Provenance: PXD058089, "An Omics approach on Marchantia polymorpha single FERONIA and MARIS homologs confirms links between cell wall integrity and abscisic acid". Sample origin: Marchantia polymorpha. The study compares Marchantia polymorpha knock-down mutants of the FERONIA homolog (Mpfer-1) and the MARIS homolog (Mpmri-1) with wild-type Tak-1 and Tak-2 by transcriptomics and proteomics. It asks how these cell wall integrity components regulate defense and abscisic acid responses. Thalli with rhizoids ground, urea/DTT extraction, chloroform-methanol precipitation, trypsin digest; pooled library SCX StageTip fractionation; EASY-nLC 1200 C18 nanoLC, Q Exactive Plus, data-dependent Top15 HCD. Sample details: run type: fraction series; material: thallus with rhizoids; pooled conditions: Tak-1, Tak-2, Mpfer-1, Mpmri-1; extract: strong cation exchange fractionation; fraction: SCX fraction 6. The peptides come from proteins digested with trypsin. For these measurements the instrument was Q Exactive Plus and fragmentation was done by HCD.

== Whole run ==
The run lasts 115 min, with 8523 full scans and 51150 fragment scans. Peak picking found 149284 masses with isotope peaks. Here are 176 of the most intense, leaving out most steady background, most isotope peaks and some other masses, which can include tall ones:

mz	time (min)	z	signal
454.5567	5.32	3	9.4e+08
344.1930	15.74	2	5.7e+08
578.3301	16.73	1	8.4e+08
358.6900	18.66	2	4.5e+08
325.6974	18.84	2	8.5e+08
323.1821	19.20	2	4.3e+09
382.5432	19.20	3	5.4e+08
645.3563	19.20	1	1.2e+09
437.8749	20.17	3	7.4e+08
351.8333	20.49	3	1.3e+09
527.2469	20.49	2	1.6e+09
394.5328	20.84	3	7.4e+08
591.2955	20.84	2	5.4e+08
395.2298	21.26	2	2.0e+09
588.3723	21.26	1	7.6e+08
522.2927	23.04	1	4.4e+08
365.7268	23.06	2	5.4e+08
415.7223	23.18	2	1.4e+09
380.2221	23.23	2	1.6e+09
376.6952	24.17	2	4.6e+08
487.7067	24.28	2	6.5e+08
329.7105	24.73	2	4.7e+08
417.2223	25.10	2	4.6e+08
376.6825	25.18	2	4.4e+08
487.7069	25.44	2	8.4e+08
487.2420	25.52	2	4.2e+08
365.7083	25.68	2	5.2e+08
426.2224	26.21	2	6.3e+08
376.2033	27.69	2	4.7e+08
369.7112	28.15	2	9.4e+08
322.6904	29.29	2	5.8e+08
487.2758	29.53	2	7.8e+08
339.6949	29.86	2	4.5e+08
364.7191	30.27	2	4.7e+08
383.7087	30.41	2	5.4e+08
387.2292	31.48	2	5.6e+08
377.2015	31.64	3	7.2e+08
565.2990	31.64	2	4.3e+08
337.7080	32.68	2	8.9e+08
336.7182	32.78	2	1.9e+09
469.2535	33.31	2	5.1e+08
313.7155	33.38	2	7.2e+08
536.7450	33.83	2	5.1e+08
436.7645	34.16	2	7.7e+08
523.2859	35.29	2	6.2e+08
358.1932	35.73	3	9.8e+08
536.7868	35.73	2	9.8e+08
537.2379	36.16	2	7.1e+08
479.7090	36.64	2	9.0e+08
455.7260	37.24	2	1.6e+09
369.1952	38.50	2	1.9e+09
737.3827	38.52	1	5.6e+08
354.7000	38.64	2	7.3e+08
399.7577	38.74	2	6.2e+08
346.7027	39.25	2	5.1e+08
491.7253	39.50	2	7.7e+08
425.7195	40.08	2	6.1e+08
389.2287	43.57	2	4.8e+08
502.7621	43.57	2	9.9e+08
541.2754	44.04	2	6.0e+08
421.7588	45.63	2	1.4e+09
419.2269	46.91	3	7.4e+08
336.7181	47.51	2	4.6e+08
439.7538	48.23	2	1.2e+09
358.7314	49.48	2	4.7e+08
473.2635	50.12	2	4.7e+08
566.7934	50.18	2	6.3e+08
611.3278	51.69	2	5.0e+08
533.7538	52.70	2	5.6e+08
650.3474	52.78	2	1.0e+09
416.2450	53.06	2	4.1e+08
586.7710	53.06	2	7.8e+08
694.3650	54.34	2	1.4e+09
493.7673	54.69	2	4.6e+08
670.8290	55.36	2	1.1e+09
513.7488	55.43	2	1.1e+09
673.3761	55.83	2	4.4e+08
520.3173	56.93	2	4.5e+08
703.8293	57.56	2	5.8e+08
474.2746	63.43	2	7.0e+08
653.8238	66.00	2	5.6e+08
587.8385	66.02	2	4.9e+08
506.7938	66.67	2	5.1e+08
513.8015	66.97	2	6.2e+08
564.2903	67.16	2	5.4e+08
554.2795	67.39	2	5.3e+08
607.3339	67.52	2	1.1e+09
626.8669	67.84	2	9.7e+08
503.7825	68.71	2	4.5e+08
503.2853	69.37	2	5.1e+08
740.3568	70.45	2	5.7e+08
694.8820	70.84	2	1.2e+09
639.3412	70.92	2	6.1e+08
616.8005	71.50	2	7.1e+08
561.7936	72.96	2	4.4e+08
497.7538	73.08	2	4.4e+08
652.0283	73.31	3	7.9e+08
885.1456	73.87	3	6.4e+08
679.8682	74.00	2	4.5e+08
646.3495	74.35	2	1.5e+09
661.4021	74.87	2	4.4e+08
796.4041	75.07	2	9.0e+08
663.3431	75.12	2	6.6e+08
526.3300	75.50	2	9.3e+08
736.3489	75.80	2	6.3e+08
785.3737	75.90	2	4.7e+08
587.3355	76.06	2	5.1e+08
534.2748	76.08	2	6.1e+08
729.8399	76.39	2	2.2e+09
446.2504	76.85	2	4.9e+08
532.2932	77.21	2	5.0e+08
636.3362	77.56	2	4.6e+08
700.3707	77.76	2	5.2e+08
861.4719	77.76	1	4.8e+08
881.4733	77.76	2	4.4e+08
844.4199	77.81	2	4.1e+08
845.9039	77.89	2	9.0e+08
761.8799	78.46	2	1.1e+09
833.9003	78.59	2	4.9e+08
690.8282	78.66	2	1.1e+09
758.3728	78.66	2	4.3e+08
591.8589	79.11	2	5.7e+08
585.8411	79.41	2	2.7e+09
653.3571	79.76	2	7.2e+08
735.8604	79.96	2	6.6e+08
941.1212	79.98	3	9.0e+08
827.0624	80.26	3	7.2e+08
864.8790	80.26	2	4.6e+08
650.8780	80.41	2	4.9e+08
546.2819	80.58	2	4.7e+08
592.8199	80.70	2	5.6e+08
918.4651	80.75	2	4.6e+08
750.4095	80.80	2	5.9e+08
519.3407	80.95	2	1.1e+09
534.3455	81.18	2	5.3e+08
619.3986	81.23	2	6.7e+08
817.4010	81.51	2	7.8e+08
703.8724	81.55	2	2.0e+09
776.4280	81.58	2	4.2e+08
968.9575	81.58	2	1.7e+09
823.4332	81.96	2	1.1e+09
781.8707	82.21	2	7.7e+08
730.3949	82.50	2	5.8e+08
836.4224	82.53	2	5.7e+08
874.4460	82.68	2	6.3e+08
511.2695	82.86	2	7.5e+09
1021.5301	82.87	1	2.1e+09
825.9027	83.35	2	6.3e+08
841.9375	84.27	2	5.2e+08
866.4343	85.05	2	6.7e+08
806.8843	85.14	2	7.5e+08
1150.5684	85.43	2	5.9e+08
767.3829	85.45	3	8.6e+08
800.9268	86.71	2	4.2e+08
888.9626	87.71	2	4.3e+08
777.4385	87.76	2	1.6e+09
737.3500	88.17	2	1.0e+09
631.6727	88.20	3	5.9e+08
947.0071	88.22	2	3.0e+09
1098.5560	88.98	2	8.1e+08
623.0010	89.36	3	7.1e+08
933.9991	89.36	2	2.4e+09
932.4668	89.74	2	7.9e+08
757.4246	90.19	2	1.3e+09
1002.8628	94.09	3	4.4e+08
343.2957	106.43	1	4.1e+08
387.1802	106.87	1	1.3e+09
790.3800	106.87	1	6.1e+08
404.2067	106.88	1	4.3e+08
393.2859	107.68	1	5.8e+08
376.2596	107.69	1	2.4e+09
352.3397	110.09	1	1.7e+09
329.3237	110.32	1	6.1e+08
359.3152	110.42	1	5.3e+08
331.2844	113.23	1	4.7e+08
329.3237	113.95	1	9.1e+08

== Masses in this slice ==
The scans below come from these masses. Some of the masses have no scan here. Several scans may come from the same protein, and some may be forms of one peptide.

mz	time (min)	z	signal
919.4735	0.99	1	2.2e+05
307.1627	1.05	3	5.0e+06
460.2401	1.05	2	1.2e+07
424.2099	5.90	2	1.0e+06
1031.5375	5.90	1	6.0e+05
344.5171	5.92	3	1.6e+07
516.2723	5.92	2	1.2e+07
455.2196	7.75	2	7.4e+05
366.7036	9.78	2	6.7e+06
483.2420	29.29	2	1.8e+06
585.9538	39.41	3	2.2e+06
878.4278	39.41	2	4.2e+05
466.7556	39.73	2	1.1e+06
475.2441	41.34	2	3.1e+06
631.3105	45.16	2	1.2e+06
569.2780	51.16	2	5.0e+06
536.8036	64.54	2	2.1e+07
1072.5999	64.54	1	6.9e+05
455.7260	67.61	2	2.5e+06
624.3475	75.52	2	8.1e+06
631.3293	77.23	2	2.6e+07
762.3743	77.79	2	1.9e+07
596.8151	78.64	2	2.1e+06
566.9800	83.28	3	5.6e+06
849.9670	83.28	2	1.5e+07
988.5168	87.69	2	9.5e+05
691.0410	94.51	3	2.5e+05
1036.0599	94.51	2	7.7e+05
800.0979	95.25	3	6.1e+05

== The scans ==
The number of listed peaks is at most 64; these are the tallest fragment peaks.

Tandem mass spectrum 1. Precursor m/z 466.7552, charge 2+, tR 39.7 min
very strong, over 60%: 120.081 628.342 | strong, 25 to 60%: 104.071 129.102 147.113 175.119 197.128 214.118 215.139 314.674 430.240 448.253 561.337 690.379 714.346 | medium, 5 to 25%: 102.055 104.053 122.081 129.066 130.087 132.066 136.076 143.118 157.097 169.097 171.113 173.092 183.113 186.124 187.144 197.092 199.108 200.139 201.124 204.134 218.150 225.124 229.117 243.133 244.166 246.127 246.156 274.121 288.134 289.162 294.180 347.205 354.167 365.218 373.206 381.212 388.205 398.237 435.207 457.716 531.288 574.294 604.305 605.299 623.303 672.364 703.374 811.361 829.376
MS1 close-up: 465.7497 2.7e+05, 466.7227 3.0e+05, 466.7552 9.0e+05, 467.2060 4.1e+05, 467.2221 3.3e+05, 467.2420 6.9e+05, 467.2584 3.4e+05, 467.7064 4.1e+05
Labelled peaks: 175.119 -> y1; 246.156 -> y2; 347.205 -> y3; 448.253 -> y4; 561.337 -> y5; 690.379 -> y6; 243.133 -> b2; 430.240 -> y4-H2O; 672.364 -> y6-H2O; 225.124 -> b2-H2O; 354.167 -> b3-H2O; 102.055 -> a1; 215.139 -> a2
Assignment: EIELTTAR
Conf.: 98%
Also possible: n/a
From: Prokaryotic-type class I peptide chain release factors domain-containing protein (AXG93_2931s1460, A0A176VWX4)

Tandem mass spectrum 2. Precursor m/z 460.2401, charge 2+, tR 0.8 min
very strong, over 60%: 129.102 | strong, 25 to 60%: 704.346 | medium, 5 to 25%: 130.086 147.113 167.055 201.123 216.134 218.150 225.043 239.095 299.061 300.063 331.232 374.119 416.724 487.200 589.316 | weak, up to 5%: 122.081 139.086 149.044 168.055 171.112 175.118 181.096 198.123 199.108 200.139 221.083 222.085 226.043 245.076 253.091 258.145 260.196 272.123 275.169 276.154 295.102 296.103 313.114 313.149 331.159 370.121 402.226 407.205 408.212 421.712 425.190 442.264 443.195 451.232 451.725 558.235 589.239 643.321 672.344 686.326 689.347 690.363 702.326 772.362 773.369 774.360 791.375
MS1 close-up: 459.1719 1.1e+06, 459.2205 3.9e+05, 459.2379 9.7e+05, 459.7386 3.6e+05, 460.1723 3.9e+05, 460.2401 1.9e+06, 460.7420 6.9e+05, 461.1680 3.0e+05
Labelled peaks: 147.113 -> y1; 218.150 -> y2; 331.232 -> y3; 589.316 -> y5; 704.346 -> y6; 416.724 -> y7(2+); 216.134 -> b2; 331.159 -> b3; 589.239 -> b5; 702.326 -> b6; 773.369 -> b7; 129.102 -> y1-H2O; 130.086 -> y1-NH3; 200.139 -> y2-H2O; 201.123 -> y2-NH3; 442.264 -> y4-H2O; 686.326 -> y6-H2O; 408.212 -> y7-NH3(2+); 198.123 -> b2-H2O; 199.108 -> b2-NH3; 313.149 -> b3-H2O; 451.232 -> parent-H2O(2+); 451.725 -> parent-NH3(2+); 245.076 -> DE internal; 374.119 -> DEE internal; 487.200 -> DEEL internal
Assignment: SKDEELAK
Conf.: 99%
Also possible: n/a
From: Carboxypeptidase (AXG93_1952s1050, A0A176WLL1)

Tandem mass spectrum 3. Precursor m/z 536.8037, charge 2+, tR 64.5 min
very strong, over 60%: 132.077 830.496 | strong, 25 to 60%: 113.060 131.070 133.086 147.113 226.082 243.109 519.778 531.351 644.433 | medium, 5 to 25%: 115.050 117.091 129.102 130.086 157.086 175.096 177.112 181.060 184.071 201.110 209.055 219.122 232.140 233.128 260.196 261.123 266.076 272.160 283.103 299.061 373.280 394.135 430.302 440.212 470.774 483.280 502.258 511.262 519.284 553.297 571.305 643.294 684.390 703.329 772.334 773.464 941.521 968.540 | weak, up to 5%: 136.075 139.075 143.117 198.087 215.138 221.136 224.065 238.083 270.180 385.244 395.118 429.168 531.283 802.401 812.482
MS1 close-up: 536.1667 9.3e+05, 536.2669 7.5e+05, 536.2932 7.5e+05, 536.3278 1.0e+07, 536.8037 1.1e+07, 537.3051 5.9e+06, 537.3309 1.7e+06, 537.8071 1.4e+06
Labelled peaks: 147.113 -> y1; 260.196 -> y2; 373.280 -> y3; 430.302 -> y4; 531.351 -> y5; 644.433 -> y6; 830.496 -> y8; 243.109 -> b2; 429.168 -> b4; 129.102 -> y1-H2O; 130.086 -> y1-NH3; 812.482 -> y8-H2O; 941.521 -> y9-NH3; 470.774 -> y9-H2O(2+); 226.082 -> b2-NH3; 283.103 -> b3-NH3; 215.138 -> LT internal; 272.160 -> LTG internal; 385.244 -> LTGL internal
Assignment: NQGELTGLLK
Conf.: 99%
Also possible: n/a
From: NADH-cytochrome b5 reductase (Mp_6g05680, A0AAF6BNX1)

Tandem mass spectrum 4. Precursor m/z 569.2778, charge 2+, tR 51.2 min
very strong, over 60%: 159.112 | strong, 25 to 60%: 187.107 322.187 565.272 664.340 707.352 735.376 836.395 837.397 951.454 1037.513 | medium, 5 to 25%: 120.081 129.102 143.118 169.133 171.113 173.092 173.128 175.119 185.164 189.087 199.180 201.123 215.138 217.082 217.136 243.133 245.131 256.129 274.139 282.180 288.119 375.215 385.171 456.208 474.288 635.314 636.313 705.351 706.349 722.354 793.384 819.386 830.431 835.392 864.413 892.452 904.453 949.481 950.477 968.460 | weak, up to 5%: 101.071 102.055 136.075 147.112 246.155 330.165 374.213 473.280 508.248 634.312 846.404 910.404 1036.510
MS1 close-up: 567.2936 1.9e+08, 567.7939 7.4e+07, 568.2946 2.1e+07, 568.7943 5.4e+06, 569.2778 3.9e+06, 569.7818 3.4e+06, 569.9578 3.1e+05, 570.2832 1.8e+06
Labelled peaks: 175.119 -> y1; 322.187 -> y2; 508.248 -> y4; 565.272 -> y5; 664.340 -> y6; 735.376 -> y7; 864.413 -> y8; 951.454 -> y9; 187.107 -> b2; 274.139 -> b3; 846.404 -> y8-H2O; 256.129 -> b3-H2O; 385.171 -> b4-H2O; 456.208 -> b5-H2O; 159.112 -> a2; 143.118 -> AV-CO internal; 171.113 -> AV internal; 189.087 -> SE-CO internal; 217.082 -> SE internal; 288.119 -> SEA internal; 102.055 -> E immonium; 120.081 -> F immonium
Assignment: SVSEAVGADFR
Conf.: 99%
Also possible: n/a
From: Dihydroorotate dehydrogenase (quinone), mitochondrial (AXG93_2278s1050, A0A176WFY0)

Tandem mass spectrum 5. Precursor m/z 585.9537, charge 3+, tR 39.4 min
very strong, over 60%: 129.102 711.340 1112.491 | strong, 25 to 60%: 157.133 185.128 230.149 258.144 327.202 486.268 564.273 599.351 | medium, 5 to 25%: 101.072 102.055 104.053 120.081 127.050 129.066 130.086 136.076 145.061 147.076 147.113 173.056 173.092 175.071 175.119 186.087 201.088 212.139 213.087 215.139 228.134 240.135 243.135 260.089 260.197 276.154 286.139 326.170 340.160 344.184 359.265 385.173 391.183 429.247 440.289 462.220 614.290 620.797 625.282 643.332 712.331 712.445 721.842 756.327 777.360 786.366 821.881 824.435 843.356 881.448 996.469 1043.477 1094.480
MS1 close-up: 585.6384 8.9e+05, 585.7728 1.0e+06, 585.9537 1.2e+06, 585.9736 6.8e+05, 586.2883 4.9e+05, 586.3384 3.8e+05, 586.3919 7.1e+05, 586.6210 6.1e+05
Labelled peaks: 147.113 -> y1; 276.154 -> y2; 391.183 -> y3; 462.220 -> y4; 625.282 -> y5; 756.327 -> y6; 843.356 -> y7; 1112.491 -> y10; 620.797 -> y11(2+); 721.842 -> y13(2+); 786.366 -> y14(2+); 821.881 -> y15(2+); 185.128 -> b2; 129.102 -> y1-H2O; 130.086 -> y1-NH3; 258.144 -> y2-H2O; 1094.480 -> y10-H2O; 777.360 -> y14-H2O(2+); 157.133 -> a2; 327.202 -> TKP internal; 102.055 -> E immonium; 104.053 -> M immonium; 136.076 -> Y immonium
Assignment: LAETTKPATSMYADEK
Conf.: 99%
Also possible: n/a
From: Dihydroorotate dehydrogenase (quinone), mitochondrial (AXG93_2278s1050, A0A176WFY0)

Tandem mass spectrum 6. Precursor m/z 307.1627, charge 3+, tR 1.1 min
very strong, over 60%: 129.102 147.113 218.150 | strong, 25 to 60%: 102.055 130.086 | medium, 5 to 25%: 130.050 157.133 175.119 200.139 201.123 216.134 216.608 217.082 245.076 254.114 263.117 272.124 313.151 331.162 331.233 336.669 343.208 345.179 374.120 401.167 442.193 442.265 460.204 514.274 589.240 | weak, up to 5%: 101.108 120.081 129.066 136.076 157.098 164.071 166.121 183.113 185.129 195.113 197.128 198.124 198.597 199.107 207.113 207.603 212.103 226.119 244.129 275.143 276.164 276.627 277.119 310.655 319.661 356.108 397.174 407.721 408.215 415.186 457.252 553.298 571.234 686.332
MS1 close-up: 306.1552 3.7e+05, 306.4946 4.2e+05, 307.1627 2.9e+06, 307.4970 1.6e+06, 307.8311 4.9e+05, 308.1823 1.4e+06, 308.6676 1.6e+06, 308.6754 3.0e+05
The same neutral mass as scan 2, at another charge and at about the same time. Shared peaks include that scan's b2, b3, b5, y1, y2 and y3.
Labelled peaks: 147.113 -> y1; 218.150 -> y2; 331.233 -> y3; 166.121 -> y3(2+); 216.134 -> b2; 331.162 -> b3; 460.204 -> b4; 589.240 -> b5; 129.102 -> y1-H2O; 130.086 -> y1-NH3; 200.139 -> y2-H2O; 201.123 -> y2-NH3; 442.265 -> y4-H2O; 686.332 -> y6-H2O; 407.721 -> y7-H2O(2+); 408.215 -> y7-NH3(2+); 198.124 -> b2-H2O; 199.107 -> b2-NH3; 313.151 -> b3-H2O; 442.193 -> b4-H2O; 571.234 -> b5-H2O; 157.133 -> LA-CO internal; 185.129 -> LA internal; 217.082 -> DE-CO internal; 244.129 -> KD internal; 245.076 -> DE internal; 356.108 -> DEE-H2O internal; 374.120 -> DEE internal; 101.108 -> K immonium; 102.055 -> E immonium
Assignment: SKDEELAK
Conf.: 99%
Also possible: n/a
From: Carboxypeptidase (AXG93_1952s1050, A0A176WLL1)

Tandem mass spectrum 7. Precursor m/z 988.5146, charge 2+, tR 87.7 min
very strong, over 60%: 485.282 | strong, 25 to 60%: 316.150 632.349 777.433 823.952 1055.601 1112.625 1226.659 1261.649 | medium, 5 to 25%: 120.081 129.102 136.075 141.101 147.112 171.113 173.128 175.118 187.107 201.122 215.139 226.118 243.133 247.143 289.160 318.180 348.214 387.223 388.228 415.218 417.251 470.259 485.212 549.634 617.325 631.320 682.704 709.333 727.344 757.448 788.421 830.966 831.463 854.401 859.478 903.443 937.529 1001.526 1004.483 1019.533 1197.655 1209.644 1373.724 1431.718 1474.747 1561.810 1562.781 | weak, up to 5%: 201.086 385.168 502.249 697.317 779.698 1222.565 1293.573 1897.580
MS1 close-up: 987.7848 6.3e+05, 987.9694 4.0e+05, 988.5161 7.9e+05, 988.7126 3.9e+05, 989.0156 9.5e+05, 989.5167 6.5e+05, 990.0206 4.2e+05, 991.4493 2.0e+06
Labelled peaks: 175.118 -> y1; 289.160 -> y2; 388.228 -> y3; 485.282 -> y4; 632.349 -> y5; 859.478 -> y7; 1055.601 -> y9; 1112.625 -> y10; 1226.659 -> y11; 1373.724 -> y12; 1561.810 -> y14; 201.122 -> b2; 316.150 -> b3; 415.218 -> b4; 502.249 -> b5; 1209.644 -> y11-NH3; 173.128 -> a2; 387.223 -> a4; 187.107 -> VS internal; 120.081 -> F immonium
Assignment: TVDVSTFNGPVNIFPVNR
Conf.: 99%
Also possible: n/a
From: cytokinin dehydrogenase (AXG93_1480s1040, A0A176VZ76)

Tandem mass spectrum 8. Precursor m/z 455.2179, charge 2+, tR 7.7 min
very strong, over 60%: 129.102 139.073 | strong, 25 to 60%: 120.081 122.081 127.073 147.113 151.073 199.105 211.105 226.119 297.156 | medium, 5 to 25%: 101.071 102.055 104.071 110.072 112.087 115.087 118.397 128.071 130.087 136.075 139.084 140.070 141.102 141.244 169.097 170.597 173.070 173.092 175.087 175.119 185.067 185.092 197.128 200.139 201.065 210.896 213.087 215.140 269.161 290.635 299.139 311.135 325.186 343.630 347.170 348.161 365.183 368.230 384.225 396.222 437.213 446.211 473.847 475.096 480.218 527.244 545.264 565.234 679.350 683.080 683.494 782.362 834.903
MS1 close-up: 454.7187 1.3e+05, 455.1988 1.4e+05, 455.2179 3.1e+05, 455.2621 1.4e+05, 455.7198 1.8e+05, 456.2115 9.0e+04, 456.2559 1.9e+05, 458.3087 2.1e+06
Labelled peaks: nothing assigned
Assignment: no reliable match

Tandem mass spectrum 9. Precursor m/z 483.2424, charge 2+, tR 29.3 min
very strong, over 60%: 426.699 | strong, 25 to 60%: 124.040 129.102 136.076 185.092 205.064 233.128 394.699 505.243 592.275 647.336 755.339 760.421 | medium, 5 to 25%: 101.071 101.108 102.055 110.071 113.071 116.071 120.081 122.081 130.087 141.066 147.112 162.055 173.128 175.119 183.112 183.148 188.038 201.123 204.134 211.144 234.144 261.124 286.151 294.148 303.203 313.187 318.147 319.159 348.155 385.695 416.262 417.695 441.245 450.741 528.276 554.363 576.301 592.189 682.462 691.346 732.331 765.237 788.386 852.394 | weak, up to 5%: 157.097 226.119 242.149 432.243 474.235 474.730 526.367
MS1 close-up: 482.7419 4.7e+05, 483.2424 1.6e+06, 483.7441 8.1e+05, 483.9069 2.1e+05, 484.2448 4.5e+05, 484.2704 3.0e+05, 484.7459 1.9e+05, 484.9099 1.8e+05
Labelled peaks: 147.112 -> y1; 294.148 -> y2; 505.243 -> y4; 592.275 -> y5; 755.339 -> y6; 852.394 -> y7; 426.699 -> y7(2+); 211.144 -> b2; 129.102 -> y1-H2O; 130.087 -> y1-NH3; 441.245 -> y4-CH4SO; 528.276 -> y5-CH4SO; 394.699 -> y7-CH4SO(2+); 417.695 -> y7-H2O(2+); 183.148 -> a2; 474.235 -> parent-H2O(2+); 474.730 -> parent-NH3(2+); 348.155 -> PYS internal; 101.108 -> K immonium; 136.076 -> Y immonium
Assignment: IPYSPNM(ox)K
Conf.: 99%
Also possible: n/a
From: NADH-cytochrome b5 reductase (Mp_6g05680, A0AAF6BNX1)

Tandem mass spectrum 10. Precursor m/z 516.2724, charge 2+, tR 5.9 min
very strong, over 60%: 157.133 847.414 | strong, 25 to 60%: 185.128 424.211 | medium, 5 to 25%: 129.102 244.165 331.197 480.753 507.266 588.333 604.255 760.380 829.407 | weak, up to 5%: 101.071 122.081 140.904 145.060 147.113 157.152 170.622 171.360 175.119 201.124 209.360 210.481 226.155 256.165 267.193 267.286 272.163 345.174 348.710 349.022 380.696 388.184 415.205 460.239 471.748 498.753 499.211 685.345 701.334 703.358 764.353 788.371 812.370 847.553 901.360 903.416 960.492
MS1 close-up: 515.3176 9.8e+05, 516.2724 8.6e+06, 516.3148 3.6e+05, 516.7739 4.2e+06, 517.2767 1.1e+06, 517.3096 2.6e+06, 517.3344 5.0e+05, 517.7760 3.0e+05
Labelled peaks: 147.113 -> y1; 244.165 -> y2; 331.197 -> y3; 460.239 -> y4; 588.333 -> y5; 703.358 -> y6; 760.380 -> y7; 380.696 -> y7(2+); 847.414 -> y8; 424.211 -> y8(2+); 960.492 -> y9; 480.753 -> y9(2+); 185.128 -> b2; 272.163 -> b3; 788.371 -> b8; 129.102 -> y1-H2O; 226.155 -> y2-H2O; 685.345 -> y6-H2O; 829.407 -> y8-H2O; 415.205 -> y8-H2O(2+); 471.748 -> y9-H2O(2+); 157.133 -> a2; 507.266 -> parent-H2O(2+); 145.060 -> SG internal; 201.124 -> IS internal; 345.174 -> KES internal; 388.184 -> SGDK internal
Assignment: AISGDKESPK
Conf.: 99%
Also possible: n/a
From: NADH-cytochrome b5 reductase (Mp_6g05680, A0AAF6BNX1)

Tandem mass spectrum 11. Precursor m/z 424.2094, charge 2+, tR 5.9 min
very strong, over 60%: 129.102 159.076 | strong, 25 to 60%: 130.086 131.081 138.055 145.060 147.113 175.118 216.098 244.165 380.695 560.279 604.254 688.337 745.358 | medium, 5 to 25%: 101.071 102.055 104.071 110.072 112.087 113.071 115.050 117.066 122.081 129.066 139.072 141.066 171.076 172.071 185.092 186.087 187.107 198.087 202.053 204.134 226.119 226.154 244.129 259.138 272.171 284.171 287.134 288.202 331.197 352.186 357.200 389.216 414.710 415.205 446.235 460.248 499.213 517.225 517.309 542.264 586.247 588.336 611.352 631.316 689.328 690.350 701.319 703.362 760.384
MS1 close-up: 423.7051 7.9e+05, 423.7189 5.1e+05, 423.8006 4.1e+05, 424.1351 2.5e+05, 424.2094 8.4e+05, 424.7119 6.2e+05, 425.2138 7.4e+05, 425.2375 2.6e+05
Against scan 10, the neutral mass is about 184.13 Da lighter. Shared peaks include scan 10's y1, y2, y3, y5, y6, y7 and y7(2+). Moved by the same mass: that scan's b8 to 604.254 (b6 here).
Labelled peaks: 147.113 -> y1; 244.165 -> y2; 331.197 -> y3; 588.336 -> y5; 703.362 -> y6; 352.186 -> y6(2+); 760.384 -> y7; 380.695 -> y7(2+); 145.060 -> b2; 517.225 -> b5; 604.254 -> b6; 129.102 -> y1-H2O; 130.086 -> y1-NH3; 226.154 -> y2-H2O; 499.213 -> b5-H2O; 586.247 -> b6-H2O; 117.066 -> a2; 415.205 -> parent-H2O(2+); 102.055 -> E immonium
Assignment: SGDKESPK
Conf.: 99%
Also possible: n/a
From: NADH-cytochrome b5 reductase (Mp_6g05680, A0AAF6BNX1)

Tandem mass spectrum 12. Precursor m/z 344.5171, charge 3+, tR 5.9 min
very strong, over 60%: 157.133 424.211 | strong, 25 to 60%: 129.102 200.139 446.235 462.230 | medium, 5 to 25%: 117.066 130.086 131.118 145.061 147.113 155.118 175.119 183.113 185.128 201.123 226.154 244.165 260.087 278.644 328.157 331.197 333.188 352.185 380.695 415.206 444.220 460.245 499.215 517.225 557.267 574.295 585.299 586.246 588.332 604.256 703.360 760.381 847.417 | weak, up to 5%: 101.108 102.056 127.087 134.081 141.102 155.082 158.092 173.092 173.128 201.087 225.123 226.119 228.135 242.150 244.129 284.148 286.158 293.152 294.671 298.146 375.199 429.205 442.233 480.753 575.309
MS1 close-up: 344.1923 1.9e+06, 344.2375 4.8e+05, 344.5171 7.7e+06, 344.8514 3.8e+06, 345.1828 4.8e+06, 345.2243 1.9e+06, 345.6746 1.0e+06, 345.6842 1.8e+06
The same neutral mass as scan 10, at another charge and at about the same time. Shared peaks include scan 10's y4, y5, y6, y7, y7(2+), y8, y8(2+) and y9(2+).
Labelled peaks: 147.113 -> y1; 244.165 -> y2; 331.197 -> y3; 460.245 -> y4; 588.332 -> y5; 294.671 -> y5(2+); 703.360 -> y6; 352.185 -> y6(2+); 760.381 -> y7; 380.695 -> y7(2+); 847.417 -> y8; 424.211 -> y8(2+); 480.753 -> y9(2+); 185.128 -> b2; 129.102 -> y1-H2O; 130.086 -> y1-NH3; 226.154 -> y2-H2O; 442.233 -> y4-H2O; 286.158 -> y5-NH3(2+); 415.206 -> y8-H2O(2+); 157.133 -> a2; 117.066 -> SG-CO internal; 145.061 -> SG internal; 173.128 -> IS-CO internal; 183.113 -> IS-H2O internal; 201.123 -> IS internal; 244.129 -> DK internal; 260.087 -> SGD internal; 101.108 -> K immonium; 102.056 -> E immonium
Assignment: AISGDKESPK
Conf.: 99%
Also possible: n/a
From: NADH-cytochrome b5 reductase (Mp_6g05680, A0AAF6BNX1)

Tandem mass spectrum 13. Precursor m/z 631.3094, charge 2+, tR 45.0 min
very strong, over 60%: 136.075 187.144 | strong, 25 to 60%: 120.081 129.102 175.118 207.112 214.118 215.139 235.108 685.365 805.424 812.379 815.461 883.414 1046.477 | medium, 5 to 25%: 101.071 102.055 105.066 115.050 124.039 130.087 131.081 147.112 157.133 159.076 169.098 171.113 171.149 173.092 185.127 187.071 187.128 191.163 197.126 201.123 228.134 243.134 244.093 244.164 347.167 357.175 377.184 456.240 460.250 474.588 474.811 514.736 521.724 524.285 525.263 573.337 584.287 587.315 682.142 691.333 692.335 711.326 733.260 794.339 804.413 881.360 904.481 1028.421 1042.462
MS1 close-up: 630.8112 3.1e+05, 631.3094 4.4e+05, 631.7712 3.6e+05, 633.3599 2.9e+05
Labelled peaks: 147.112 -> y1; 525.263 -> y5; 711.326 -> y7; 812.379 -> y8; 883.414 -> y9; 1046.477 -> y10; 215.139 -> b2; 129.102 -> y1-H2O; 130.087 -> y1-NH3; 347.167 -> y7-H2O(2+); 514.736 -> y10-H2O(2+); 197.126 -> b2-H2O; 187.144 -> a2; 102.055 -> E immonium; 136.075 -> Y immonium
Assignment: TLYATGESYAGK via the M+1 peak
Conf.: 99%
Also possible: n/a
From: Carboxypeptidase (AXG93_1952s1050, A0A176WLL1)

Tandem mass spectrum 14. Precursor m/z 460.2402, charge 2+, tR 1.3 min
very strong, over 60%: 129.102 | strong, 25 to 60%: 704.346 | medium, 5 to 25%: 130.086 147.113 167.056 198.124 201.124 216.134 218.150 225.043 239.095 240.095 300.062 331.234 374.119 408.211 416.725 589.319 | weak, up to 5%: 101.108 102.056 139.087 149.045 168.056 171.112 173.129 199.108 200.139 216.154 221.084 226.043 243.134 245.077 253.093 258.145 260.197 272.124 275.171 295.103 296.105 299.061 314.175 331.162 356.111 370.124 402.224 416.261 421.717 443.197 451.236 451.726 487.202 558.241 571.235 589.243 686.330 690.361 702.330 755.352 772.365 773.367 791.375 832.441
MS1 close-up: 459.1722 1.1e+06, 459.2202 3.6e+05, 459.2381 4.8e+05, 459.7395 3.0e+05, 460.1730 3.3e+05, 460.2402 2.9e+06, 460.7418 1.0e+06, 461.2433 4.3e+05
The same precursor as scan 2. Shared peaks include scan 2's b6, b7, y1, y2, y3, y5, y6 and y7(2+).
Labelled peaks: 147.113 -> y1; 218.150 -> y2; 331.234 -> y3; 589.319 -> y5; 704.346 -> y6; 832.441 -> y7; 416.725 -> y7(2+); 216.134 -> b2; 331.162 -> b3; 589.243 -> b5; 702.330 -> b6; 773.367 -> b7; 129.102 -> y1-H2O; 130.086 -> y1-NH3; 200.139 -> y2-H2O; 201.124 -> y2-NH3; 686.330 -> y6-H2O; 408.211 -> y7-NH3(2+); 198.124 -> b2-H2O; 199.108 -> b2-NH3; 571.235 -> b5-H2O; 755.352 -> b7-H2O; 451.236 -> parent-H2O(2+); 451.726 -> parent-NH3(2+); 243.134 -> EL internal; 245.077 -> DE internal; 356.111 -> DEE-H2O internal; 374.119 -> DEE internal; 487.202 -> DEEL internal; 101.108 -> K immonium; 102.056 -> E immonium
Assignment: SKDEELAK
Conf.: 99%
Also possible: n/a
From: Carboxypeptidase (AXG93_1952s1050, A0A176WLL1)

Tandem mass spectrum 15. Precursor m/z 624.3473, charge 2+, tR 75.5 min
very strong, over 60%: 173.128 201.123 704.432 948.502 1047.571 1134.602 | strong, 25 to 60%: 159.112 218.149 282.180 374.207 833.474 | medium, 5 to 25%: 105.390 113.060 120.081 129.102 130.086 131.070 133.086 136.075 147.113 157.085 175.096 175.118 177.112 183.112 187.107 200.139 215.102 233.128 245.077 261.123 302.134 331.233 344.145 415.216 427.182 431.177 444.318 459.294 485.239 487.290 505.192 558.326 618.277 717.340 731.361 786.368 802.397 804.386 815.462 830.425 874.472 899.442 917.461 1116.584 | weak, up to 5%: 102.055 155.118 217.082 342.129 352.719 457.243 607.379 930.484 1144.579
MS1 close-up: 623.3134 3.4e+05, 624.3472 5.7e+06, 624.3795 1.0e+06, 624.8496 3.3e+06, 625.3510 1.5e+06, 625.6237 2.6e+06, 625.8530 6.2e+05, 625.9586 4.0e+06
Labelled peaks: 147.113 -> y1; 218.149 -> y2; 331.233 -> y3; 444.318 -> y4; 607.379 -> y5; 704.432 -> y6; 352.719 -> y6(2+); 833.474 -> y7; 948.502 -> y8; 1047.571 -> y9; 1134.602 -> y10; 201.123 -> b2; 415.216 -> b4; 917.461 -> b8; 129.102 -> y1-H2O; 130.086 -> y1-NH3; 200.139 -> y2-H2O; 815.462 -> y7-H2O; 930.484 -> y8-H2O; 1116.584 -> y10-H2O; 183.112 -> b2-H2O; 282.180 -> b3-H2O; 786.368 -> b7-H2O; 899.442 -> b8-H2O; 173.128 -> a2; 159.112 -> SV-CO internal; 187.107 -> SV internal; 215.102 -> VD internal; 217.082 -> DE-CO internal; 233.128 -> PY-CO internal; 245.077 -> DE internal; 261.123 -> PY internal; 302.134 -> SVD internal; 342.129 -> DEP internal; 344.145 -> VDE internal; 374.207 -> PYL internal; 431.177 -> SVDE internal; 487.290 -> PYLI internal; 505.192 -> DEPY internal; 558.326 -> PYLIA internal; 102.055 -> E immonium; 136.075 -> Y immonium
Assignment: ISVDEPYLIAK
Conf.: 99%
Also possible: n/a
From: Prokaryotic-type class I peptide chain release factors domain-containing protein (AXG93_2931s1460, A0A176VWX4)

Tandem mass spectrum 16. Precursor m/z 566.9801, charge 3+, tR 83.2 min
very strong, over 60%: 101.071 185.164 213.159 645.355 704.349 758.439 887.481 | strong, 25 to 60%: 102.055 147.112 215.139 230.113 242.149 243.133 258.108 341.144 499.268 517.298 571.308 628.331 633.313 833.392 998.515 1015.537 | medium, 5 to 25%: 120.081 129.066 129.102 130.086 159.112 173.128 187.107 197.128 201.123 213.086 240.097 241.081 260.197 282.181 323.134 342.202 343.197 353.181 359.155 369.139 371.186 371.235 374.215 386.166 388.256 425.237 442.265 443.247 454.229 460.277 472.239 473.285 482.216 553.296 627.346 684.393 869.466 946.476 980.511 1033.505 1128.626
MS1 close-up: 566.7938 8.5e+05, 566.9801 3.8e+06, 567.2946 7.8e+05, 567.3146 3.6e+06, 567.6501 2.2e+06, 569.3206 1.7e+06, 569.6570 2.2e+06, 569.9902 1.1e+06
Labelled peaks: 147.112 -> y1; 260.197 -> y2; 388.256 -> y3; 517.298 -> y4; 645.355 -> y5; 758.439 -> y6; 887.481 -> y7; 1015.537 -> y8; 1128.626 -> y9; 213.159 -> b2; 342.202 -> b3; 443.247 -> b4; 571.308 -> b5; 684.393 -> b6; 129.102 -> y1-H2O; 130.086 -> y1-NH3; 627.346 -> y5-H2O; 628.331 -> y5-NH3; 869.466 -> y7-H2O; 998.515 -> y8-NH3; 499.268 -> y8-H2O(2+); 425.237 -> b4-H2O; 553.296 -> b5-H2O; 185.164 -> a2; 215.139 -> LE-CO internal; 230.113 -> TQ internal; 240.097 -> QE-H2O internal; 242.149 -> QI internal; 243.133 -> LE internal; 258.108 -> QE internal; 341.144 -> ETQ-H2O internal; 343.197 -> TQI internal; 359.155 -> ETQ internal; 386.166 -> QEQ internal; 472.239 -> LETQ internal; 101.071 -> Q immonium; 102.055 -> E immonium
Assignment: VLETQIQELQEQLK
Conf.: 99%
Also possible: n/a
From: Prokaryotic-type class I peptide chain release factors domain-containing protein (AXG93_2931s1460, A0A176VWX4)

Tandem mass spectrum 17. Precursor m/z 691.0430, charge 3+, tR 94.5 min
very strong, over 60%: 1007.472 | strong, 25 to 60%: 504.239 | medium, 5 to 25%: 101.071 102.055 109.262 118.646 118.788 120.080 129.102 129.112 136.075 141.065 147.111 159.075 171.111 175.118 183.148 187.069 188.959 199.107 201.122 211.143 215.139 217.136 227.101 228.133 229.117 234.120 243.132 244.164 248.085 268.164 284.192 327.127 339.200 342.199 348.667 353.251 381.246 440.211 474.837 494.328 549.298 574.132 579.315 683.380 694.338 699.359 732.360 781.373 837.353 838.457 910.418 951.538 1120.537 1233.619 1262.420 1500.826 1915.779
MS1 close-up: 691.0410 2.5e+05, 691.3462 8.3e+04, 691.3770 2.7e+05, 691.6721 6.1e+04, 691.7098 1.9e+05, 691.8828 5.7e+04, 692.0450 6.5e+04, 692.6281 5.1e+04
Labelled peaks: 175.118 -> y1; 579.315 -> y4; 694.338 -> y5; 781.373 -> y6; 910.418 -> y7; 1007.472 -> y8; 504.239 -> y8(2+); 1120.537 -> y9; 1233.619 -> y10; 159.075 -> b2; 838.457 -> b9; 951.538 -> b10; 141.065 -> b2-H2O; 327.127 -> b4-H2O; 440.211 -> b5-H2O; 171.111 -> GL internal; 183.148 -> LP-CO internal; 187.069 -> EG internal; 199.107 -> PE-CO internal; 201.122 -> DL-CO internal; 211.143 -> LP internal; 227.101 -> PE internal; 229.117 -> DL internal; 268.164 -> GLP internal; 284.192 -> LGI internal; 381.246 -> GLPL internal; 494.328 -> PLGII internal; 101.071 -> Q immonium; 102.055 -> E immonium; 129.112 -> R immonium; 136.075 -> Y immonium
Assignment: GTEGLPLGIIIPESDLYQR
Conf.: 99%
Also possible: n/a
From: Uncharacterized protein (Mp_6g04790, A0AAF6BNK4)

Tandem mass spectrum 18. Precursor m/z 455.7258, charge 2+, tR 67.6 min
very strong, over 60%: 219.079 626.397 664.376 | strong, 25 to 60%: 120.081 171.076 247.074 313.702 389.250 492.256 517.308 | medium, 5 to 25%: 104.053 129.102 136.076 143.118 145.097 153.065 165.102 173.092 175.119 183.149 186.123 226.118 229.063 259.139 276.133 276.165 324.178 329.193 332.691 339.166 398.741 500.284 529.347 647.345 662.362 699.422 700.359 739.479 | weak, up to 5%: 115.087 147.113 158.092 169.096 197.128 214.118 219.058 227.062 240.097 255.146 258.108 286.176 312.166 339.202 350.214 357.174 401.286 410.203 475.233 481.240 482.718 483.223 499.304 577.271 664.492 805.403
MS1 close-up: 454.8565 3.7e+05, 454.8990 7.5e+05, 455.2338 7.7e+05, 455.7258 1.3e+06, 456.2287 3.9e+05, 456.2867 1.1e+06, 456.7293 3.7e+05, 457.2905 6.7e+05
Labelled peaks: 175.119 -> y1; 276.165 -> y2; 389.250 -> y3; 517.308 -> y4; 664.376 -> y5; 332.691 -> y5(2+); 247.074 -> b2; 158.092 -> y1-NH3; 259.139 -> y2-NH3; 500.284 -> y4-NH3; 647.345 -> y5-NH3; 324.178 -> y5-NH3(2+); 229.063 -> b2-H2O; 219.079 -> a2; 276.133 -> FQ internal; 104.053 -> M immonium; 120.081 -> F immonium
Assignment: DMFQLTR
Conf.: 99%
Also possible: n/a
From: Dihydroorotate dehydrogenase (quinone), mitochondrial (AXG93_2278s1050, A0A176WFY0)
Probably co-isolated: EQVAAAMGIYGPR (3+, m/z 454.90): 258.108 -> b2; 329.193 -> y3; 357.174 -> b3; 492.256 -> y4; 662.362 -> y6

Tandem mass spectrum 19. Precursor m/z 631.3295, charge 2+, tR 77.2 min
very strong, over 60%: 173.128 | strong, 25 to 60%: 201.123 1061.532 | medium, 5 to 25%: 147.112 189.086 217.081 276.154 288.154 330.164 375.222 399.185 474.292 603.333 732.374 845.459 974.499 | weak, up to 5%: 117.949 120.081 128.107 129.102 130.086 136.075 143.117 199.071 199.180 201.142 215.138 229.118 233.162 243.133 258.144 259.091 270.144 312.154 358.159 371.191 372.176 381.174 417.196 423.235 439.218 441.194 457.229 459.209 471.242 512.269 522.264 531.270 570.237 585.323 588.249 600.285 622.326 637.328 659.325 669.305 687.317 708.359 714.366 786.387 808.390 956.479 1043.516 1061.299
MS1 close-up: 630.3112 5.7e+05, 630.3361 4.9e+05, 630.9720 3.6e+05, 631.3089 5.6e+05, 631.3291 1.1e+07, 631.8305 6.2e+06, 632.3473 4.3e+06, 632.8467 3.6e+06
Labelled peaks: 147.112 -> y1; 276.154 -> y2; 375.222 -> y3; 474.292 -> y4; 603.333 -> y5; 732.374 -> y6; 845.459 -> y7; 423.235 -> y7(2+); 974.499 -> y8; 1061.532 -> y9; 531.270 -> y9(2+); 201.123 -> b2; 288.154 -> b3; 417.196 -> b4; 659.325 -> b6; 129.102 -> y1-H2O; 130.086 -> y1-NH3; 258.144 -> y2-H2O; 585.323 -> y5-H2O; 714.366 -> y6-H2O; 1043.516 -> y9-H2O; 522.264 -> y9-H2O(2+); 270.144 -> b3-H2O; 399.185 -> b4-H2O; 512.269 -> b5-H2O; 173.128 -> a2; 622.326 -> parent-H2O(2+); 189.086 -> SE-CO internal; 199.071 -> SE-H2O internal; 215.138 -> EL-CO internal; 217.081 -> SE internal; 229.118 -> EV internal; 243.133 -> EL internal; 259.091 -> EE internal; 312.154 -> LSE-H2O internal; 330.164 -> LSE internal; 358.159 -> EEV internal; 372.176 -> ELE internal; 457.229 -> EEVV internal; 459.209 -> SELE internal; 471.242 -> LEEV internal
Assignment: SLSELEEVVEK
Conf.: 99%
Also possible: n/a
From: Prokaryotic-type class I peptide chain release factors domain-containing protein (AXG93_2931s1460, A0A176VWX4)

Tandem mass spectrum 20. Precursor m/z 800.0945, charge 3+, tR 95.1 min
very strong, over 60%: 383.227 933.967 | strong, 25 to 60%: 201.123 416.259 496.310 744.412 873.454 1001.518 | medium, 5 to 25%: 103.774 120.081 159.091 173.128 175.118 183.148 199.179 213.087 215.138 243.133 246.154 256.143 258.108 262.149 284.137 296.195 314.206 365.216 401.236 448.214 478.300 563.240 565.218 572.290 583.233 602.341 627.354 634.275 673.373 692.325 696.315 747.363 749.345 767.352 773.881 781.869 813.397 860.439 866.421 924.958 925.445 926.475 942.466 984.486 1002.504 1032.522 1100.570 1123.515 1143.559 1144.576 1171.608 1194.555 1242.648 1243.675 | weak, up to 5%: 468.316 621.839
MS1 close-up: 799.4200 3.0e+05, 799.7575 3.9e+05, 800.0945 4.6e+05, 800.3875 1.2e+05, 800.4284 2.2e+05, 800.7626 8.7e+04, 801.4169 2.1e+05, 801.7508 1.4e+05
Labelled peaks: 175.118 -> y1; 262.149 -> y2; 448.214 -> y4; 563.240 -> y5; 634.275 -> y6; 747.363 -> y7; 860.439 -> y8; 1143.559 -> y10; 572.290 -> y10(2+); 926.475 -> b9; 199.179 -> a2; 159.091 -> W immonium
Assignment: LIAGVDQTQLVDPWLLADADSR via the M+2 peak
Conf.: 90%
Also possible: n/a
From: AB hydrolase-1 domain-containing protein (AXG93_1154s1810, A0A176WT79)

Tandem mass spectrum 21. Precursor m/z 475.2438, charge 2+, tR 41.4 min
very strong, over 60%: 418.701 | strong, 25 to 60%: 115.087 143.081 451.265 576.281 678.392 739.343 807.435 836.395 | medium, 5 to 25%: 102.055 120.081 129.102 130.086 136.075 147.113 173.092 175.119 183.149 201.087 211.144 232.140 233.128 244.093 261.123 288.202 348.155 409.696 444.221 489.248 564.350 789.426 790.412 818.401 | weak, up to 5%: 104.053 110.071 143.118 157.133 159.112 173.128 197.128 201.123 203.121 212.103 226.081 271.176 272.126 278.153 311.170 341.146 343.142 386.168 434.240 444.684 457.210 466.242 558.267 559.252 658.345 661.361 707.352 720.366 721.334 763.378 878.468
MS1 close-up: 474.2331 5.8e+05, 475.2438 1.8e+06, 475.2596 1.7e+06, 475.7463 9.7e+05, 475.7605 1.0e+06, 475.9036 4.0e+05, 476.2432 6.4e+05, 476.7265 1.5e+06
Relative to scan 9, this peptide measures about 16.00 Da lighter. Recurring here: that scan's b2 and y1. Moved by the same mass: scan 9's y2 to 278.153, y4 to 489.248, y5 to 576.281, y6 to 739.343, y7 to 836.395.
Labelled peaks: 147.113 -> y1; 278.153 -> y2; 489.248 -> y4; 576.281 -> y5; 739.343 -> y6; 836.395 -> y7; 418.701 -> y7(2+); 211.144 -> b2; 129.102 -> y1-H2O; 130.086 -> y1-NH3; 261.123 -> y2-NH3; 558.267 -> y5-H2O; 559.252 -> y5-NH3; 721.334 -> y6-H2O; 409.696 -> y7-H2O(2+); 183.149 -> a2; 466.242 -> parent-H2O(2+); 212.103 -> PN internal; 343.142 -> PNM internal; 348.155 -> PYS internal; 104.053 -> M immonium; 136.075 -> Y immonium
Assignment: IPYSPNMK
Conf.: 99%
Also possible: n/a
From: NADH-cytochrome b5 reductase (Mp_6g05680, A0AAF6BNX1)
Probably co-isolated: AAENIYIR (2+, m/z 475.26): 143.081 -> b2; 175.119 -> y1; 272.126 -> b3; 288.202 -> y2; 386.168 -> b4; 451.265 -> y3; 564.350 -> y4; 678.392 -> y5; 807.435 -> y6; 878.468 -> y7

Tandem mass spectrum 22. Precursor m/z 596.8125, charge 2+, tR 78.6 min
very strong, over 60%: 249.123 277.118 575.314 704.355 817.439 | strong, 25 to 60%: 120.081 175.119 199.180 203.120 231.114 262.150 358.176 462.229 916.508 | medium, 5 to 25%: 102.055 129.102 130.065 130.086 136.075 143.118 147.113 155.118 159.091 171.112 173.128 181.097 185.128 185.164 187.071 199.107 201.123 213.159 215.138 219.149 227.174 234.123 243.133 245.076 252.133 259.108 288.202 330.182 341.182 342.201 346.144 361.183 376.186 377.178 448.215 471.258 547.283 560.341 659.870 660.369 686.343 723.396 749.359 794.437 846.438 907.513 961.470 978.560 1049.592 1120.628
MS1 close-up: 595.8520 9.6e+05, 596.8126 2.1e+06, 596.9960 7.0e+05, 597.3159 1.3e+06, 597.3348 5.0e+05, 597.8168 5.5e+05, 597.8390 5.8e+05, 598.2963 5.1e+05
Labelled peaks: 175.119 -> y1; 361.183 -> y3; 462.229 -> y4; 575.314 -> y5; 704.355 -> y6; 817.439 -> y7; 916.508 -> y8; 277.118 -> b2; 376.186 -> b3; 686.343 -> y6-H2O; 259.108 -> b2-H2O; 358.176 -> b3-H2O; 471.258 -> b4-H2O; 102.055 -> a1; 249.123 -> a2; 185.164 -> VL-CO internal; 187.071 -> GE internal; 213.159 -> VL internal; 215.138 -> IT internal; 243.133 -> LE internal; 342.201 -> VLE internal; 120.081 -> F immonium
Assignment: EFVLEITGER
Conf.: 99%
Also possible: n/a
From: Prokaryotic-type class I peptide chain release factors domain-containing protein (AXG93_2931s1460, A0A176VWX4)

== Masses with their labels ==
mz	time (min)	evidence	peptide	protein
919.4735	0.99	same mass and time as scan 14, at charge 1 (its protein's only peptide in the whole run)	SKDEELAK	Carboxypeptidase (A0A176WLL1) (rests on one peptide)
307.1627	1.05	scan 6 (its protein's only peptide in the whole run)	SKDEELAK	Carboxypeptidase (A0A176WLL1) (rests on one peptide)
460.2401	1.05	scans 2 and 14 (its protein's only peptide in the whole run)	SKDEELAK	Carboxypeptidase (A0A176WLL1) (rests on one peptide)
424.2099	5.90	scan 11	SGDKESPK	NADH-cytochrome b5 reductase (A0AAF6BNX1)
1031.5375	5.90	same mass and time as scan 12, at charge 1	AISGDKESPK	NADH-cytochrome b5 reductase (A0AAF6BNX1)
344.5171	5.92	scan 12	AISGDKESPK	NADH-cytochrome b5 reductase (A0AAF6BNX1)
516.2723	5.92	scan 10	AISGDKESPK	NADH-cytochrome b5 reductase (A0AAF6BNX1)
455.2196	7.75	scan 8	unlabelled	-
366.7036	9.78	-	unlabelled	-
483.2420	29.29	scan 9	IPYSPNM(ox)K	NADH-cytochrome b5 reductase (A0AAF6BNX1)
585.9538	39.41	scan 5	LAETTKPATSMYADEK	Dihydroorotate dehydrogenase (quinone), mitochondrial (A0A176WFY0)
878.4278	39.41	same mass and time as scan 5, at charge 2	LAETTKPATSMYADEK	Dihydroorotate dehydrogenase (quinone), mitochondrial (A0A176WFY0)
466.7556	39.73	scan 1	EIELTTAR	Prokaryotic-type class I peptide chain release factors domain-containing protein (A0A176VWX4)
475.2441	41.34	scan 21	IPYSPNMK	NADH-cytochrome b5 reductase (A0AAF6BNX1)
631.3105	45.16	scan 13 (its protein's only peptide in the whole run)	TLYATGESYAGK via the M+1 peak	Carboxypeptidase (A0A176WLL1) (rests on one peptide)
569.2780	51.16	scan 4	SVSEAVGADFR	Dihydroorotate dehydrogenase (quinone), mitochondrial (A0A176WFY0)
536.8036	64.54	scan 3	NQGELTGLLK	NADH-cytochrome b5 reductase (A0AAF6BNX1)
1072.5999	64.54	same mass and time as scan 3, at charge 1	NQGELTGLLK	NADH-cytochrome b5 reductase (A0AAF6BNX1)
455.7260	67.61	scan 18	DMFQLTR	Dihydroorotate dehydrogenase (quinone), mitochondrial (A0A176WFY0)
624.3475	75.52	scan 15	ISVDEPYLIAK	Prokaryotic-type class I peptide chain release factors domain-containing protein (A0A176VWX4)
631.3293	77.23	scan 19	SLSELEEVVEK	Prokaryotic-type class I peptide chain release factors domain-containing protein (A0A176VWX4)
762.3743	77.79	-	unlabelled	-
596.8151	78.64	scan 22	EFVLEITGER	Prokaryotic-type class I peptide chain release factors domain-containing protein (A0A176VWX4)
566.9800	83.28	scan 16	VLETQIQELQEQLK	Prokaryotic-type class I peptide chain release factors domain-containing protein (A0A176VWX4)
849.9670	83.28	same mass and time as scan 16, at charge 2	VLETQIQELQEQLK	Prokaryotic-type class I peptide chain release factors domain-containing protein (A0A176VWX4)
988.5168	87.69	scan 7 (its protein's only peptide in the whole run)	TVDVSTFNGPVNIFPVNR	cytokinin dehydrogenase (A0A176VZ76) (rests on one peptide)
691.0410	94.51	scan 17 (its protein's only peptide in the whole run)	GTEGLPLGIIIPESDLYQR	Uncharacterized protein (A0AAF6BNK4) (rests on one peptide)
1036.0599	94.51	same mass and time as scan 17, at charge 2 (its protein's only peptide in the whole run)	GTEGLPLGIIIPESDLYQR	Uncharacterized protein (A0AAF6BNK4) (rests on one peptide)
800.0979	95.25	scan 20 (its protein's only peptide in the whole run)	LIAGVDQTQLVDPWLLADADSR via the M+2 peak	AB hydrolase-1 domain-containing protein (A0A176WT79) (rests on one peptide)

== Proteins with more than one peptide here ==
- Scans 1, 15, 16, 19 and 22: 5 peptides of Prokaryotic-type class I peptide chain release factors domain-containing protein (AXG93_2931s1460, A0A176VWX4). These scans cover residues 71-81, 114-124, 161-174, 238-247 and 297-304 of its 440 residues.
- Scans 2, 6, 13 and 14: 2 peptides of Carboxypeptidase (AXG93_1952s1050, A0A176WLL1). These scans cover residues 165-176 and 233-240 of its 479 residues.
- Scans 3, 9, 10, 11, 12 and 21: 4 peptides of NADH-cytochrome b5 reductase (Mp_6g05680, A0AAF6BNX1). These scans cover residues 246-253 and 362-381 of its 393 residues.
- Scans 4, 5 and 18: 3 peptides of Dihydroorotate dehydrogenase (quinone), mitochondrial (AXG93_2278s1050, A0A176WFY0). These scans cover residues 223-238, 393-399 and 459-469 of its 469 residues.